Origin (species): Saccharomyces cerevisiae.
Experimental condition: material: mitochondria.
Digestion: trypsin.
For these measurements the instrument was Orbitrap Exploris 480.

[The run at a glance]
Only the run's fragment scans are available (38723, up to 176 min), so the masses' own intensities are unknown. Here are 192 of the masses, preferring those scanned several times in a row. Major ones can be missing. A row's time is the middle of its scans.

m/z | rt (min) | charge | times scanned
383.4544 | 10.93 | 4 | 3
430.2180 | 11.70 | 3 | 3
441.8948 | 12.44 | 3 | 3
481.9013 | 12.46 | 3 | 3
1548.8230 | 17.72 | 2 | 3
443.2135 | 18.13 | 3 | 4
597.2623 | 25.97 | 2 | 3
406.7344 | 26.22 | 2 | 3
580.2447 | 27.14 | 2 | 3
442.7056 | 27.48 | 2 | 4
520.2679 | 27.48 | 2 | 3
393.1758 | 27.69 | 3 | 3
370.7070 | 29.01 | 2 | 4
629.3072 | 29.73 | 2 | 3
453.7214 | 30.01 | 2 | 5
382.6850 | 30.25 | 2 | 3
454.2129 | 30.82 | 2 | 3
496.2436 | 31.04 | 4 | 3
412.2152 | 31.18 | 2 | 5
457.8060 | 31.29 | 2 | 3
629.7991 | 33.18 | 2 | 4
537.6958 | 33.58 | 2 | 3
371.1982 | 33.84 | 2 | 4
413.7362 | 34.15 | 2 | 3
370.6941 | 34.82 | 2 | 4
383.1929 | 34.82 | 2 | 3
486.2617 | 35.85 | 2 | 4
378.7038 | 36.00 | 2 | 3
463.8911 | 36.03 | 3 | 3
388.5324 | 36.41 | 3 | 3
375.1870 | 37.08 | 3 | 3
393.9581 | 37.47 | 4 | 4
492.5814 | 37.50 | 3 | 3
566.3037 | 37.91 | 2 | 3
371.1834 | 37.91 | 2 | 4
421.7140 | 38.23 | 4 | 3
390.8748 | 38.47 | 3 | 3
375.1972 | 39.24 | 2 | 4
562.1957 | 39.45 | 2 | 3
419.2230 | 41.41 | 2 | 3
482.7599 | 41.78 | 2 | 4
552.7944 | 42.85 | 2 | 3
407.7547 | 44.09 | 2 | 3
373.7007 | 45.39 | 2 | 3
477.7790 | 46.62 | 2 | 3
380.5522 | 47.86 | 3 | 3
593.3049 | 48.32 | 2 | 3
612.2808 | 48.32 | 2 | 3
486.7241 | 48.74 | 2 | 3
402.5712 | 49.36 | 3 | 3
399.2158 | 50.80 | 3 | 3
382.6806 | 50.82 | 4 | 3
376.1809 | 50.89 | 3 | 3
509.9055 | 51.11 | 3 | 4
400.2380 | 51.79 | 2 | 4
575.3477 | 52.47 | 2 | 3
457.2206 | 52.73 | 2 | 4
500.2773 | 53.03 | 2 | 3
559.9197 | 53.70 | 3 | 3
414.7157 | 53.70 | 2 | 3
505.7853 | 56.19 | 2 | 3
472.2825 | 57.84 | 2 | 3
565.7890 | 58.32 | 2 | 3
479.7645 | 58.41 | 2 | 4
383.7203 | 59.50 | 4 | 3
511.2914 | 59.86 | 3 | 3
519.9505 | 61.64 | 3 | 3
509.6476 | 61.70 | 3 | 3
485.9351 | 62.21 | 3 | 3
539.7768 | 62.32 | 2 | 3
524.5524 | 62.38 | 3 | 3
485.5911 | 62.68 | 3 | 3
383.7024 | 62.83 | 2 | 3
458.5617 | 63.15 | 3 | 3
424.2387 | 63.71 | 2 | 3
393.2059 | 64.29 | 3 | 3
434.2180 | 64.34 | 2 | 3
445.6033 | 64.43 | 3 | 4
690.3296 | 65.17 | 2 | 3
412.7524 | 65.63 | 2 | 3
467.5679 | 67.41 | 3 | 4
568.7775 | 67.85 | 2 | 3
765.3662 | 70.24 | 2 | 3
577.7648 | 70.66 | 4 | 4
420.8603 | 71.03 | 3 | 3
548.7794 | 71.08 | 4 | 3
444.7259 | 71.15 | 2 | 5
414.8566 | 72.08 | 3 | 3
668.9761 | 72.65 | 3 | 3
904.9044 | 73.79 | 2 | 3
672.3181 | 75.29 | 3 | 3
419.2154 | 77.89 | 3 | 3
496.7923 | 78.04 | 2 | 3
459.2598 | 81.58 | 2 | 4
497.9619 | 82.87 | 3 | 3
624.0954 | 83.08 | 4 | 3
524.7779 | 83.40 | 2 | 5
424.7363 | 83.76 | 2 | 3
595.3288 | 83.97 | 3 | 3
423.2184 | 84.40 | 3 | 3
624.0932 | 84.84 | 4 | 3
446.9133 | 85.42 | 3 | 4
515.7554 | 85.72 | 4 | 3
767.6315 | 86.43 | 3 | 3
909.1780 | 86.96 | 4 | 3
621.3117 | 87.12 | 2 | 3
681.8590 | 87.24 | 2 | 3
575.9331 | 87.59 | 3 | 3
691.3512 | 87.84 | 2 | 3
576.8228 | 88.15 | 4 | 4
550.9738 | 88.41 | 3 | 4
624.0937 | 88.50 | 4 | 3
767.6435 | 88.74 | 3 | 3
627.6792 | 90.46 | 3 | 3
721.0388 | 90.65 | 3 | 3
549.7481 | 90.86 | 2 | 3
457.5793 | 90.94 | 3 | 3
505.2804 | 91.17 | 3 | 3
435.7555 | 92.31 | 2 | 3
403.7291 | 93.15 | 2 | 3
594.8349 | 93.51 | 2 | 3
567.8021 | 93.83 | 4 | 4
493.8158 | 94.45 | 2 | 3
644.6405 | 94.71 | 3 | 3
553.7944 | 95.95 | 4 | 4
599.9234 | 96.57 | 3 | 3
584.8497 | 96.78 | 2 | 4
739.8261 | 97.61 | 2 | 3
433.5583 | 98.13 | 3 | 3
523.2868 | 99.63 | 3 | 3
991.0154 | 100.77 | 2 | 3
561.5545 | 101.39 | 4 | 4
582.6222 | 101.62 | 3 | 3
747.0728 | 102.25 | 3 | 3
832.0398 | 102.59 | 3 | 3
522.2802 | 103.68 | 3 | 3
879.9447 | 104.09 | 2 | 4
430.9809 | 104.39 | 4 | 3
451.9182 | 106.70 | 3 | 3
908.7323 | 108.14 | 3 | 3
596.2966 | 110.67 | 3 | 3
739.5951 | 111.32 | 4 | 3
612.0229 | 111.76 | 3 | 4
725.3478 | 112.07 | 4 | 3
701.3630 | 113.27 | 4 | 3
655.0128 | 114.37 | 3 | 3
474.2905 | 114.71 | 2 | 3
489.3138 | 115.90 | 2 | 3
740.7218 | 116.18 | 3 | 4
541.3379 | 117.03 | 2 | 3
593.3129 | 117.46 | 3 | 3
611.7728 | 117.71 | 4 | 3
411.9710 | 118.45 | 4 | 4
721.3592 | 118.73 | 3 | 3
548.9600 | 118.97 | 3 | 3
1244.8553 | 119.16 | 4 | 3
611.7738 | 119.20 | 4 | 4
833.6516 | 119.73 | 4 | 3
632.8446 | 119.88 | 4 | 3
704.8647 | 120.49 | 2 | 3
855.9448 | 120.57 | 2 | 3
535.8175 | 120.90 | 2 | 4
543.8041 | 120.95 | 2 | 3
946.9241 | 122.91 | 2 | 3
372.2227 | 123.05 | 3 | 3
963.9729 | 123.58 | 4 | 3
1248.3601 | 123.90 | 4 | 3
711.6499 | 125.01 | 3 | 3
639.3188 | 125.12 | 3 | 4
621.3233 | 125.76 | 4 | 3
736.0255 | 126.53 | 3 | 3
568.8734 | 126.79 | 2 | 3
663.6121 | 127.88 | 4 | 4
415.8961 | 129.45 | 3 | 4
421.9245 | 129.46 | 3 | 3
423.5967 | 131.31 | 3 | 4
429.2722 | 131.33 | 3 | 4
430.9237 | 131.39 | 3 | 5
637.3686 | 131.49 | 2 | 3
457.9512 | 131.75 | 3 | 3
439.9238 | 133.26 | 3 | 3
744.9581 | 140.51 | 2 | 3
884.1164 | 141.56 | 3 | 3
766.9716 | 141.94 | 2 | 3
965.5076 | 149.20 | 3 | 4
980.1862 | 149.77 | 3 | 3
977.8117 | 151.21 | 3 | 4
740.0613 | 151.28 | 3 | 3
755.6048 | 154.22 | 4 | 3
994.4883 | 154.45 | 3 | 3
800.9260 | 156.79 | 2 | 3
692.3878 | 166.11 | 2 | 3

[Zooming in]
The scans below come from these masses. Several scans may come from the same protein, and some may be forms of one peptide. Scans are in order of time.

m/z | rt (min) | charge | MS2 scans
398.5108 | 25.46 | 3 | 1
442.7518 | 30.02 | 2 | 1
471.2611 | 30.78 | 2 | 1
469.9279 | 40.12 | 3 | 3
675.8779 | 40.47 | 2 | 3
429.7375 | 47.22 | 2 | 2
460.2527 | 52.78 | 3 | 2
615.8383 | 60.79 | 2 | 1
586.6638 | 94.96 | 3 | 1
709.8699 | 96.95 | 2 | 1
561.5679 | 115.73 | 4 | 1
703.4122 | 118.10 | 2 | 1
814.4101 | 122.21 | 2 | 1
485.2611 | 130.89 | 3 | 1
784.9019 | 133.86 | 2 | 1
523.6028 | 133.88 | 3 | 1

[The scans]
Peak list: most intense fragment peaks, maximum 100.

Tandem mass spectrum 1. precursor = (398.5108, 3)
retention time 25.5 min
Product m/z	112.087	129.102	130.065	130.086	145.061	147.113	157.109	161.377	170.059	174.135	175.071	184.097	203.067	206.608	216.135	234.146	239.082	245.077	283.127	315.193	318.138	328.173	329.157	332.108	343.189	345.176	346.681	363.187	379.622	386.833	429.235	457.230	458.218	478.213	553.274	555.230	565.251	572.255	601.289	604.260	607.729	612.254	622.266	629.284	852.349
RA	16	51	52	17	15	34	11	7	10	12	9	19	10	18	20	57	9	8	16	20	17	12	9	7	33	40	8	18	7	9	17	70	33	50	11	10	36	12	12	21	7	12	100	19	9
Best match: RWNN[Deamidated]GSDESK
Assignment confidence: 0.70
Other candidates: RWN[Deamidated]NGSDESK - 0.15
These differ only in where the modification sits.
Annotation, taking the likeliest candidate: 147.113 -> y1 +K | 234.146 -> y2 +S | 363.187 -> y3 +E | 478.213 -> y4 +D | 565.251 -> y5 +S | 283.127 -> y5^2 | 622.266 -> y6 +G | 343.189 -> b2 +RW | 457.230 -> b3 +N | 572.255 -> b4 +N[Deamidated] | 629.284 -> b5 +G | 129.102 -> y1-H2O | 130.086 -> y1-NH3 | 216.135 -> y2-H2O | 345.176 -> y3-H2O | 604.260 -> y6-H2O | 555.230 -> b4-NH3 | 612.254 -> b5-NH3 | 315.193 -> a2 | 429.235 -> a3 | 145.061 -> int GS | 175.071 -> int SD-CO | 203.067 -> int SD | 245.077 -> int DE | 332.108 -> int SDE | 112.087 -> imm. R-NH3

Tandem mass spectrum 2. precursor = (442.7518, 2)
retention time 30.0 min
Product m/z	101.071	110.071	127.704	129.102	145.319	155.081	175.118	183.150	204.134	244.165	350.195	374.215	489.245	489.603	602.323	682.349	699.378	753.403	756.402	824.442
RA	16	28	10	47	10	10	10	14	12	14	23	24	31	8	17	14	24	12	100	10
Best match: KGPIDAAGR
Assignment confidence: 0.99
Other candidates: none in contention
Annotation: 175.118 -> y1 +R | 374.215 -> y4 +AAG | 489.245 -> y5 +D | 602.323 -> y6 +I | 699.378 -> y7 +P | 350.195 -> y7^2 | 756.402 -> y8 +G | 682.349 -> y7-NH3 | 155.081 -> int GP

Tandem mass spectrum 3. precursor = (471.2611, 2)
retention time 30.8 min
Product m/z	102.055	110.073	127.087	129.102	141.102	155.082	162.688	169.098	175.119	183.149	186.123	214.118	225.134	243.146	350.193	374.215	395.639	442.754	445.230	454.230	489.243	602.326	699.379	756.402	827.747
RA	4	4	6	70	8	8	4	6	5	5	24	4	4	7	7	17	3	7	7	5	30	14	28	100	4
Compared with scan 2, the neutral mass is about 57.02 Da heavier. Recurring here: that scan's y1, y4, y5, y6, y7, y7^2 and y8.
Best match: GKGPIDAAGR
Assignment confidence: 0.99
Other candidates: none in contention
Annotation: 175.119 -> y1 +R | 374.215 -> y4 +AAG | 489.243 -> y5 +D | 602.326 -> y6 +I | 699.379 -> y7 +P | 350.193 -> y7^2 | 756.402 -> y8 +G | 442.754 -> y9^2 +K | 186.123 -> b2 +GK | 243.146 -> b3 +G | 169.098 -> b2-NH3 | 225.134 -> b3-H2O | 127.087 -> int GP-CO | 155.082 -> int GP

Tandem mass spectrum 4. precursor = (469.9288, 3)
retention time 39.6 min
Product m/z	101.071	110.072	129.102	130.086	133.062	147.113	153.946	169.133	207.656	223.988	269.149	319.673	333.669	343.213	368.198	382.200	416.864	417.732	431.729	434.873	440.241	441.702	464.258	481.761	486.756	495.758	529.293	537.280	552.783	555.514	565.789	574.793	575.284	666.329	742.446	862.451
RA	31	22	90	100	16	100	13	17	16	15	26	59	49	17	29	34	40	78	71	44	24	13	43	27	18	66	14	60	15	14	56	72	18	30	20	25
Best match: RSVH[Carbamidomethyl]EPVQTGLK
Assignment confidence: 0.80
Other candidates: [Carbamidomethyl]-RSVHEPVQTGLK - 0.05; anything else - 0.15
These differ only in where the modification sits.
Annotation, taking the likeliest candidate: 147.113 -> y1 +K | 742.446 -> y7 | 343.213 -> b3 +RSV | 269.149 -> b4^2 +H[Carbamidomethyl] | 666.329 -> b5 +E | 333.669 -> b5^2 | 382.200 -> b6^2 +P | 862.451 -> b7 +V | 431.729 -> b7^2 | 495.758 -> b8^2 +Q | 574.793 -> b10^2 +TG | 129.102 -> y1-H2O | 130.086 -> y1-NH3 | 529.293 -> y5-NH3 | 486.756 -> b8-H2O^2 | 565.789 -> b10-H2O^2 | 464.258 -> parent-NH3^3 | 101.071 -> imm. Q | 110.072 -> imm. H

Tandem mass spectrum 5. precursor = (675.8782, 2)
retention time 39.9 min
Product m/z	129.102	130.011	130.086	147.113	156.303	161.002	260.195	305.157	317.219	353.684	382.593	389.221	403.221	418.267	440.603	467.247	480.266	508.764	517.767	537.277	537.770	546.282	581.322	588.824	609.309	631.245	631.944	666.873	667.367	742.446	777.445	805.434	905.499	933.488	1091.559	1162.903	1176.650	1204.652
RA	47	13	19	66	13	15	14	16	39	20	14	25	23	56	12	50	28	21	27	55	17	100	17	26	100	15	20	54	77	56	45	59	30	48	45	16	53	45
Best match: RSVHEPVQTGLK
Assignment confidence: 0.99
Other candidates: none in contention
Annotation: 147.113 -> y1 +K | 260.195 -> y2 +L | 317.219 -> y3 +G | 418.267 -> y4 +T | 742.446 -> y7 +PVQ | 480.266 -> b4 | 609.309 -> b5 +E | 353.684 -> b6^2 +P | 805.434 -> b7 +V | 403.221 -> b7^2 | 933.488 -> b8 +Q | 467.247 -> b8^2 | 517.767 -> b9^2 +T | 1091.559 -> b10 +G | 546.282 -> b10^2 | 1204.652 -> b11 +L | 129.102 -> y1-H2O | 130.086 -> y1-NH3 | 1176.650 -> y11-H2O | 588.824 -> y11-H2O^2 | 508.764 -> b9-H2O^2 | 537.277 -> b10-H2O^2 | 537.770 -> b10-NH3^2 | 905.499 -> a8 | 666.873 -> parent-H2O^2 | 667.367 -> parent-NH3^2

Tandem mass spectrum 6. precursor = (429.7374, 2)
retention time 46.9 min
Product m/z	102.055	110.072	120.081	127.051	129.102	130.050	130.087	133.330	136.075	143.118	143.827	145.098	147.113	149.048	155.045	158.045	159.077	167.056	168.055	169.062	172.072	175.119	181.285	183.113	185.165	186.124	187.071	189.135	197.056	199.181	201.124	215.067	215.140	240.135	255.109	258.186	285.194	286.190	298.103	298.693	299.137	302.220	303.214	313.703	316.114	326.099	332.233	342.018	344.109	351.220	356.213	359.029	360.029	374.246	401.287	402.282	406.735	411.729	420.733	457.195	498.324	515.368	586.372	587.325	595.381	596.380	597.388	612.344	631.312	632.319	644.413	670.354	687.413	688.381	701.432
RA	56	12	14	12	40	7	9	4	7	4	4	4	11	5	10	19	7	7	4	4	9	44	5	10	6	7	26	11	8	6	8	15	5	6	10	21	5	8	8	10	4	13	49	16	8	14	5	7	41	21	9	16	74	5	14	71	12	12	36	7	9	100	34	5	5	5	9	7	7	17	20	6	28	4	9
Best match: [Formyl]-EGELVKR
Assignment confidence: 0.90
Other candidates: none in contention
Annotation: 175.119 -> y1 +R | 303.214 -> y2 +K | 402.282 -> y3 +V | 515.368 -> y4 +L | 258.186 -> y4^2 | 644.413 -> y5 +E | 701.432 -> y6 +G | 351.220 -> y6^2 | 158.045 -> b1 +[Formyl]-E | 215.067 -> b2 +G | 344.109 -> b3 +E | 457.195 -> b4 +L | 286.190 -> y2-NH3 | 313.703 -> y5-H2O^2 | 197.056 -> b2-H2O | 326.099 -> b3-H2O | 130.050 -> a1 | 187.071 -> a2 | 316.114 -> a3 | 420.733 -> parent-H2O^2 | 102.055 -> imm. E

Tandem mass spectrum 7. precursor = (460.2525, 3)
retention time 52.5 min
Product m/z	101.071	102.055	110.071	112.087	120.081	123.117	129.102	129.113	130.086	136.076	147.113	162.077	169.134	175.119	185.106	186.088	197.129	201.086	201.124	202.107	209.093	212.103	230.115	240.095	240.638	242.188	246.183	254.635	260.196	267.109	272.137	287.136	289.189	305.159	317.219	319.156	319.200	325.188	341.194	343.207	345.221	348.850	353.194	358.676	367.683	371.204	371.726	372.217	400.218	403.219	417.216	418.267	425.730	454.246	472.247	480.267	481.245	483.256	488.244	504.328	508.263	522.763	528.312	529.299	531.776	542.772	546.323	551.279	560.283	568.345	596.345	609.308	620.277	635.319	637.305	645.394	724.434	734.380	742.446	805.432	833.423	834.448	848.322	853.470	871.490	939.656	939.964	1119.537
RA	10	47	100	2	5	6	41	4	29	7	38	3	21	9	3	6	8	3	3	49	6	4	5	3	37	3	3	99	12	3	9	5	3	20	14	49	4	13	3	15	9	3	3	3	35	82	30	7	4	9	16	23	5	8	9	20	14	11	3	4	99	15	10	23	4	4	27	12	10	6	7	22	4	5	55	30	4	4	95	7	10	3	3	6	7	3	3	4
Relative to scan 5, the neutral mass is about 27.99 Da heavier. Shared peaks include that scan's y1, y2, y3, y4 and y7. Moved by the same mass, divided by the ion's charge: that scan's b4 to 508.263, b5 to 637.305, b6^2 to 367.683, b7 to 833.423, b7^2 to 417.216.
Best match: [Formyl]-RSVHEPVQTGLK
Assignment confidence: 0.85
Other candidates: anything else - 0.15
Annotation: 147.113 -> y1 +K | 260.196 -> y2 +L | 317.219 -> y3 +G | 418.267 -> y4 +T | 546.323 -> y5 +Q | 645.394 -> y6 +V | 742.446 -> y7 +P | 371.726 -> y7^2 | 871.490 -> y8 +E | 185.106 -> b1 +[Formyl]-R | 272.137 -> b2 +S | 371.204 -> b3 +V | 508.263 -> b4 +H | 254.635 -> b4^2 | 637.305 -> b5 +E | 319.156 -> b5^2 | 367.683 -> b6^2 +P | 833.423 -> b7 +V | 417.216 -> b7^2 | 481.245 -> b8^2 +Q | 531.776 -> b9^2 +T | 560.283 -> b10^2 +G | 129.102 -> y1-H2O | 130.086 -> y1-NH3 | 242.188 -> y2-H2O | 201.124 -> y4-NH3^2 | 528.312 -> y5-H2O | 529.299 -> y5-NH3 | 724.434 -> y7-H2O | 853.470 -> y8-H2O | 353.194 -> b3-H2O | 620.277 -> b5-NH3 | 358.676 -> b6-H2O^2 | 472.247 -> b8-H2O^2 | 522.763 -> b9-H2O^2 | 551.279 -> b10-H2O^2 | 343.207 -> a3 | 480.267 -> a4 | 609.308 -> a5 | 805.432 -> a7 | 454.246 -> parent-H2O^3 | 169.134 -> int PV-CO | 197.129 -> int PV | 212.103 -> int QT-H2O | 230.115 -> int QT | 267.109 -> int HE | 287.136 -> int QTG | 325.188 -> int PVQ | 400.218 -> int QTGL | 483.256 -> int PVQTG | 596.345 -> int PVQTGL | 101.071 -> imm. Q | 102.055 -> imm. E | 110.071 -> imm. H | 112.087 -> imm. R-NH3 | 129.113 -> imm. R

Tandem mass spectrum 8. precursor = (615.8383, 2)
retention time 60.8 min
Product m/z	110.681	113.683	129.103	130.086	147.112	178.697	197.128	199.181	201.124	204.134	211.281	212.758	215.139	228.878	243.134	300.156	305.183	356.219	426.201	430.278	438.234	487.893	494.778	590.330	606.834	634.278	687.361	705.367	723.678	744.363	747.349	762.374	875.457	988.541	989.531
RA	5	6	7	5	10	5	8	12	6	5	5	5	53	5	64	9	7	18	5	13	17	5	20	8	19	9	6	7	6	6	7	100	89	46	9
Best match: ELIIGDRQ[Deamidated]TGK
Assignment confidence: 0.98
Other candidates: none in contention
Annotation: 147.112 -> y1 +K | 204.134 -> y2 +G | 305.183 -> y3 +T | 590.330 -> y5 +RQ[Deamidated] | 762.374 -> y7 +GD | 875.457 -> y8 +I | 438.234 -> y8^2 | 988.541 -> y9 +I | 494.778 -> y9^2 | 243.134 -> b2 +EL | 356.219 -> b3 +I | 129.103 -> y1-H2O | 130.086 -> y1-NH3 | 744.363 -> y7-H2O | 215.139 -> a2 | 606.834 -> parent-H2O^2

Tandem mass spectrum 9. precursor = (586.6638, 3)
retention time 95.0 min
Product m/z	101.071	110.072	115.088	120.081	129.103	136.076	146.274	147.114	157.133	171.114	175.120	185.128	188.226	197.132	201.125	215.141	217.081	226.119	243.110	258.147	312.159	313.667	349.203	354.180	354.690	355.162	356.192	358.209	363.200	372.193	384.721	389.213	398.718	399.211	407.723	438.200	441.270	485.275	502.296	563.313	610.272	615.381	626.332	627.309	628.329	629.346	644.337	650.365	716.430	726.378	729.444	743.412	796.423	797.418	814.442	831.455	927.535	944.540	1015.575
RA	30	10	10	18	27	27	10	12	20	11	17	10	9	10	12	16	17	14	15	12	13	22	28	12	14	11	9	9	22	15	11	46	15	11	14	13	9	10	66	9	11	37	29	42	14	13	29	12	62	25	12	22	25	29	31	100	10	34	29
Best match: QTGK[Carbamidomethyl]TAVALDTILNQK
Assignment confidence: 0.70
Other candidates: anything else - 0.30
Annotation: 147.114 -> y1 +K | 389.213 -> y3 +NQ | 502.296 -> y4 +L | 615.381 -> y5 +I | 716.430 -> y6 +T | 831.455 -> y7 +D | 944.540 -> y8 +L | 1015.575 -> y9 +A | 644.337 -> b6 | 743.412 -> b7 +V | 814.442 -> b8 +A | 407.723 -> b8^2 | 927.535 -> b9 +L | 129.103 -> y1-H2O | 258.147 -> y2-NH3 | 372.193 -> y3-NH3 | 485.275 -> y4-NH3 | 626.332 -> b6-H2O | 627.309 -> b6-NH3 | 313.667 -> b6-H2O^2 | 726.378 -> b7-NH3 | 363.200 -> b7-H2O^2 | 796.423 -> b8-H2O | 797.418 -> b8-NH3 | 398.718 -> b8-H2O^2 | 399.211 -> b8-NH3^2 | 101.071 -> a1 | 157.133 -> int AL-CO | 171.114 -> int AV | 185.128 -> int AL | 215.141 -> int TI | 217.081 -> int DT | 243.110 -> int NQ | 356.192 -> int LNQ | 358.209 -> int K[Carbamidomethyl]TA

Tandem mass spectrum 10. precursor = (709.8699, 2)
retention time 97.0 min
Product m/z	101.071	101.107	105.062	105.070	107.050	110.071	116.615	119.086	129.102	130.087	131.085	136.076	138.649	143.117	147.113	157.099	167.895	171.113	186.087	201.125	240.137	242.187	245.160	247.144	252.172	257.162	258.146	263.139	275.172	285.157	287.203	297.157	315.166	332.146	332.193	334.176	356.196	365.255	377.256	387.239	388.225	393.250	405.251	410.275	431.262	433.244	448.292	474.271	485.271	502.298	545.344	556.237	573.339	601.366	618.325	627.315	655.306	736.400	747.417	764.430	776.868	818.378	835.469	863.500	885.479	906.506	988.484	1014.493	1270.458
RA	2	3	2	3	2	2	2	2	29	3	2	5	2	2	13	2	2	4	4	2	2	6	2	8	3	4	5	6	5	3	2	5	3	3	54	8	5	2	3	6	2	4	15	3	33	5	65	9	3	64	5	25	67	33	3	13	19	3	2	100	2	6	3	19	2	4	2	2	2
Best match: KLYC[Trioxidation]VYVAVGQK
Assignment confidence: 0.90
Other candidates: none in contention
Annotation: 147.113 -> y1 +K | 275.172 -> y2 +Q | 332.193 -> y3 +G | 431.262 -> y4 +V | 502.298 -> y5 +A | 601.366 -> y6 +V | 764.430 -> y7 +Y | 863.500 -> y8 +V | 1014.493 -> y9 +C[Trioxidation] | 242.187 -> b2 +KL | 405.251 -> b3 +Y | 655.306 -> b5 +C[Trioxidation]V | 818.378 -> b6 +Y | 988.484 -> b8 +VA | 129.102 -> y1-H2O | 130.087 -> y1-NH3 | 257.162 -> y2-H2O | 258.146 -> y2-NH3 | 315.166 -> y3-NH3 | 485.271 -> y5-NH3 | 387.239 -> b3-H2O | 388.225 -> b3-NH3 | 101.107 -> a1 | 377.256 -> a3 | 627.315 -> a5 | 143.117 -> int VA-CO | 157.099 -> int VG | 171.113 -> int VA | 186.087 -> int GQ | 263.139 -> int VY | 285.157 -> int VGQ | 334.176 -> int YVA | 433.244 -> int VYVA | 101.071 -> imm. Q | 136.076 -> imm. Y

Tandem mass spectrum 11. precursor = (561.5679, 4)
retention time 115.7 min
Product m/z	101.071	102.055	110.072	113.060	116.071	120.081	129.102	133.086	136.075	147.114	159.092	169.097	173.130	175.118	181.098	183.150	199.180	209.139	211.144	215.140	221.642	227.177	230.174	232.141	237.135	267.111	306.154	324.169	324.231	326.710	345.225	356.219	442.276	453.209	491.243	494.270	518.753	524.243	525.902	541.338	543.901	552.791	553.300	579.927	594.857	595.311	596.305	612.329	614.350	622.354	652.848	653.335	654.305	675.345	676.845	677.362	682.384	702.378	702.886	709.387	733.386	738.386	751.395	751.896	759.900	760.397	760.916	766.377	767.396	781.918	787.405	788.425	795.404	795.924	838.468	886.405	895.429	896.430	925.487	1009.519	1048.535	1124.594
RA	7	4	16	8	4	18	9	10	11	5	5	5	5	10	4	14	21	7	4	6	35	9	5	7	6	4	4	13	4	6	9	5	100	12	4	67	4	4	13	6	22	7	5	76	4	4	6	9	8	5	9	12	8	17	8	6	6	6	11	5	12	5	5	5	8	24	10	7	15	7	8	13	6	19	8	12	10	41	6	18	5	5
Best match: SVHEPVQTGLK[Carbamidomethyl]AVDALVPIGR
Assignment confidence: 0.70
Other candidates: anything else - 0.30
Annotation: 175.118 -> y1 +R | 232.141 -> y2 +G | 345.225 -> y3 +I | 442.276 -> y4 +P | 221.642 -> y4^2 | 541.338 -> y5 +V | 324.169 -> b3 +SVH | 453.209 -> b4 +E | 1048.535 -> b10 | 652.848 -> b12^2 +K[Carbamidomethyl]A | 702.378 -> b13^2 +V | 759.900 -> b14^2 +D | 795.404 -> b15^2 +A | 169.097 -> b2-H2O | 306.154 -> b3-H2O | 751.395 -> b14-NH3^2 | 101.071 -> imm. Q | 102.055 -> imm. E | 110.072 -> imm. H | 751.896 -> b14-NH3^2 iso1

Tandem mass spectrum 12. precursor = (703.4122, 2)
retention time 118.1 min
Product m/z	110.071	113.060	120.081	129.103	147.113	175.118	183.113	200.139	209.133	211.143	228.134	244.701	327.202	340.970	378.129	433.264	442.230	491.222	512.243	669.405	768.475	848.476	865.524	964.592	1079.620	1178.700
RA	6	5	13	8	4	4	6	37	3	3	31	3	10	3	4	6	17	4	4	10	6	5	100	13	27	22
Best match: NIVDVPVGPGLLGR
Assignment confidence: 0.99
Other candidates: none in contention
Annotation: 175.118 -> y1 +R | 669.405 -> y7 | 768.475 -> y8 +V | 865.524 -> y9 +P | 433.264 -> y9^2 | 964.592 -> y10 +V | 1079.620 -> y11 +D | 1178.700 -> y12 +V | 228.134 -> b2 +NI | 327.202 -> b3 +V | 442.230 -> b4 +D | 200.139 -> a2

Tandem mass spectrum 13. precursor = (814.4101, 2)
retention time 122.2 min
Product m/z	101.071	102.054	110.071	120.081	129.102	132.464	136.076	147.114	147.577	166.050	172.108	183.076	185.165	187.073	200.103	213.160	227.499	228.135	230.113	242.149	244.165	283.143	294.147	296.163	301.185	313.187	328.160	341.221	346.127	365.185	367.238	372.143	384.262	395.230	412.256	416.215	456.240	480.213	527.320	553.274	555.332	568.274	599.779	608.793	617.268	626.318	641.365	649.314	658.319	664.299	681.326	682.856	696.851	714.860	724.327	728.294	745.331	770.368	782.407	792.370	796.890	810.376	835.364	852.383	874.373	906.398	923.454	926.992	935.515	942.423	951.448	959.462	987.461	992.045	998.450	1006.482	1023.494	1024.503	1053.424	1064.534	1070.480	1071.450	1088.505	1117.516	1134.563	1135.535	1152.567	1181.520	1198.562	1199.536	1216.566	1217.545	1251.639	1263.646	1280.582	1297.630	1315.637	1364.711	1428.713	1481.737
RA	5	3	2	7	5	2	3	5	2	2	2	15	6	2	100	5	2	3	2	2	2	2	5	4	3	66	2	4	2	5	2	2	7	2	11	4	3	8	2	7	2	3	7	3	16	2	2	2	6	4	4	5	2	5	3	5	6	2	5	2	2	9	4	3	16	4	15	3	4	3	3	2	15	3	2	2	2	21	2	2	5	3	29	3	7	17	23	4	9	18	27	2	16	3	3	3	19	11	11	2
Best match: AQLVQTLEQHDAM[Oxidation]K
Assignment confidence: 0.99
Other candidates: none in contention
Annotation: 147.114 -> y1 +K | 294.147 -> y2 +M[Oxidation] | 365.185 -> y3 +A | 480.213 -> y4 +D | 617.268 -> y5 +H | 745.331 -> y6 +Q | 874.373 -> y7 +E | 987.461 -> y8 +L | 1088.505 -> y9 +T | 1216.566 -> y10 +Q | 608.793 -> y10^2 | 1315.637 -> y11 +V | 658.319 -> y11^2 | 1428.713 -> y12 +L | 714.860 -> y12^2 | 200.103 -> b2 +AQ | 313.187 -> b3 +L | 412.256 -> b4 +V | 641.365 -> b6 +QT | 1263.646 -> b11 | 129.102 -> y1-H2O | 301.185 -> y3-CH4SO | 416.215 -> y4-CH4SO | 553.274 -> y5-CH4SO | 728.294 -> y6-NH3 | 810.376 -> y7-CH4SO | 923.454 -> y8-CH4SO | 1024.503 -> y9-CH4SO | 1070.480 -> y9-H2O | 1152.567 -> y10-CH4SO | 1198.562 -> y10-H2O | 1199.536 -> y10-NH3 | 599.779 -> y10-H2O^2 | 1251.639 -> y11-CH4SO | 1297.630 -> y11-H2O | 626.318 -> y11-CH4SO^2 | 649.314 -> y11-H2O^2 | 1364.711 -> y12-CH4SO | 770.368 -> y13-NH3^2 | 183.076 -> b2-NH3 | 296.163 -> b3-NH3 | 395.230 -> b4-NH3 | 172.108 -> a2 | 384.262 -> a4 | 782.407 -> parent-CH4SO^2 | 185.165 -> int LV-CO | 187.073 -> int DA | 213.160 -> int LV | 228.135 -> int VQ | 230.113 -> int QT | 242.149 -> int QL | 341.221 -> int QLV | 101.071 -> imm. Q | 102.054 -> imm. E | 110.071 -> imm. H

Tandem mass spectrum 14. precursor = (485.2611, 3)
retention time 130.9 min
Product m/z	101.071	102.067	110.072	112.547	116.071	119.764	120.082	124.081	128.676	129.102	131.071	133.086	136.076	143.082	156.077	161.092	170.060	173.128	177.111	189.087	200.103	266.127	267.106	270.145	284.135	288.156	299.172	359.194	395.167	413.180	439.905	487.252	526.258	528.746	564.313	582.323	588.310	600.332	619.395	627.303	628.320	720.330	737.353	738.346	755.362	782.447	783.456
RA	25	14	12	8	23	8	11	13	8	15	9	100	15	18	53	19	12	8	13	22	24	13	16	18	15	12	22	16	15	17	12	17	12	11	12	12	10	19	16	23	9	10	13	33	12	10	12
Best match: STVAQLVQTLEQH
Assignment confidence: 0.99
Other candidates: none in contention
Annotation: 156.077 -> y1 +H | 284.135 -> y2 +Q | 413.180 -> y3 +E | 526.258 -> y4 +L | 627.303 -> y5 +T | 755.362 -> y6 +Q | 189.087 -> b2 +ST | 288.156 -> b3 +V | 359.194 -> b4 +A | 487.252 -> b5 +Q | 600.332 -> b6 +L | 266.127 -> y2-H2O | 267.106 -> y2-NH3 | 395.167 -> y3-H2O | 737.353 -> y6-H2O | 738.346 -> y6-NH3 | 270.145 -> b3-H2O | 582.323 -> b6-H2O | 161.092 -> a2 | 200.103 -> int AQ | 299.172 -> int VAQ | 101.071 -> imm. Q | 110.072 -> imm. H

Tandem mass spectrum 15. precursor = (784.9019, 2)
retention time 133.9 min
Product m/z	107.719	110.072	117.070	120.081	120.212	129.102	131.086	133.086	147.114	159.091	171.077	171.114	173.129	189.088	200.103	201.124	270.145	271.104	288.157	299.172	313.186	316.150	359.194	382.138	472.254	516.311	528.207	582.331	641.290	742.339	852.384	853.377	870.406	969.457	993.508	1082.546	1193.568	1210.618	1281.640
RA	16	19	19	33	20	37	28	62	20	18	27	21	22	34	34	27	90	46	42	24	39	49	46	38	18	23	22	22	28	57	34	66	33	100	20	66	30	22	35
Relative to scan 14, this peptide measures about 115.03 Da heavier. Recurring here: scan 14's b2, b3 and b4. Moved by the same mass: scan 14's y1 to 271.104 (y2 here), y3 to 528.207 (y4 here), y4 to 641.290 (y5 here), y5 to 742.339 (y6 here), y6 to 870.406 (y7 here).
Best match: STVAQLVQTLEQHD
Assignment confidence: 0.99
Other candidates: none in contention
Annotation: 271.104 -> y2 +HD | 528.207 -> y4 +EQ | 641.290 -> y5 +L | 742.339 -> y6 +T | 870.406 -> y7 +Q | 969.457 -> y8 +V | 1082.546 -> y9 +L | 1210.618 -> y10 +Q | 1281.640 -> y11 +A | 189.088 -> b2 +ST | 288.157 -> b3 +V | 359.194 -> b4 +A | 382.138 -> y3-NH3 | 852.384 -> y7-H2O | 853.377 -> y7-NH3 | 1193.568 -> y10-NH3 | 171.077 -> b2-H2O | 270.145 -> b3-H2O | 582.331 -> b6-H2O | 171.114 -> int VA | 173.129 -> int TV-CO | 200.103 -> int AQ | 201.124 -> int TV | 299.172 -> int VAQ | 313.186 -> int AQL | 110.072 -> imm. H

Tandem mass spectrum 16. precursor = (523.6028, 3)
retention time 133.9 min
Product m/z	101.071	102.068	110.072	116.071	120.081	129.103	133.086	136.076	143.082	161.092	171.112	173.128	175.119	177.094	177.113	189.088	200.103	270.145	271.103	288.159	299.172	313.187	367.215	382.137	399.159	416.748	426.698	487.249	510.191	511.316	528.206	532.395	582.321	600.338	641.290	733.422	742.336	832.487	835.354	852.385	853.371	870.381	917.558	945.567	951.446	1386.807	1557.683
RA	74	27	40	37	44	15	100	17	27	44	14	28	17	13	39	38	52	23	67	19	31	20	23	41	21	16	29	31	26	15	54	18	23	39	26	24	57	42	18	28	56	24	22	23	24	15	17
The same neutral mass as scan 15, in a different charge state and at about the same time. Recurring here: that scan's b2, b3, y2, y4, y5 and y6.
Best match: STVAQLVQTLEQHD
Assignment confidence: 0.99
Other candidates: none in contention
Annotation: 271.103 -> y2 +HD | 399.159 -> y3 +Q | 528.206 -> y4 +E | 641.290 -> y5 +L | 742.336 -> y6 +T | 870.381 -> y7 +Q | 189.088 -> b2 +ST | 288.159 -> b3 +V | 487.249 -> b5 +AQ | 600.338 -> b6 +L | 382.137 -> y3-NH3 | 510.191 -> y4-H2O | 852.385 -> y7-H2O | 853.371 -> y7-NH3 | 426.698 -> y7-H2O^2 | 951.446 -> y8-H2O | 270.145 -> b3-H2O | 582.321 -> b6-H2O | 161.092 -> a2 | 171.112 -> int VA | 200.103 -> int AQ | 299.172 -> int VAQ | 313.187 -> int AQL | 101.071 -> imm. Q | 110.072 -> imm. H

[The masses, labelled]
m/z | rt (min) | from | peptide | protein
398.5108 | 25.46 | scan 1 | RWNN[Deamidated]GSDESK (site uncertain) | ATP1
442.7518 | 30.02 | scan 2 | KGPIDAAGR | ATP1
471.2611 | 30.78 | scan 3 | GKGPIDAAGR | ATP1
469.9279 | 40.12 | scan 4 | RSVH[Carbamidomethyl]EPVQTGLK (site uncertain) | ATP1
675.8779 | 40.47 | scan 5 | RSVHEPVQTGLK | ATP1
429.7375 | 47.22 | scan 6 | [Formyl]-EGELVKR | ATP1
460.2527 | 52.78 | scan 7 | [Formyl]-RSVHEPVQTGLK | ATP1
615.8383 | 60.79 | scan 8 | ELIIGDRQ[Deamidated]TGK | ATP1
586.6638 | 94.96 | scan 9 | QTGK[Carbamidomethyl]TAVALDTILNQK (uncertain) | ATP1, if the peptide is right
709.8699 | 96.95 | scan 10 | KLYC[Trioxidation]VYVAVGQK | ATP1
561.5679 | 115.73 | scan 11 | SVHEPVQTGLK[Carbamidomethyl]AVDALVPIGR (uncertain) | ATP1, if the peptide is right
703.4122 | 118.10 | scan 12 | NIVDVPVGPGLLGR | ATP1
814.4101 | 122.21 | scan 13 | AQLVQTLEQHDAM[Oxidation]K | ATP1
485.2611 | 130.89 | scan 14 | STVAQLVQTLEQH | ATP1
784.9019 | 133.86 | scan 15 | STVAQLVQTLEQHD | ATP1
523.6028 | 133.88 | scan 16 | STVAQLVQTLEQHD | ATP1

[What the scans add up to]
- Scans 1, 2, 3, 4, 5, 6, 7, 8, 10, 12, 13, 14, 15 and 16: 11 peptides of ATP synthase subunit alpha, mitochondrial (ATP1, P07251). These scans cover residues 121-127, 130-143, 154-163, 177-188, 202-212, 225-246 and 248-264 of its 545 residues. Scans 9 and 11 may belong here too.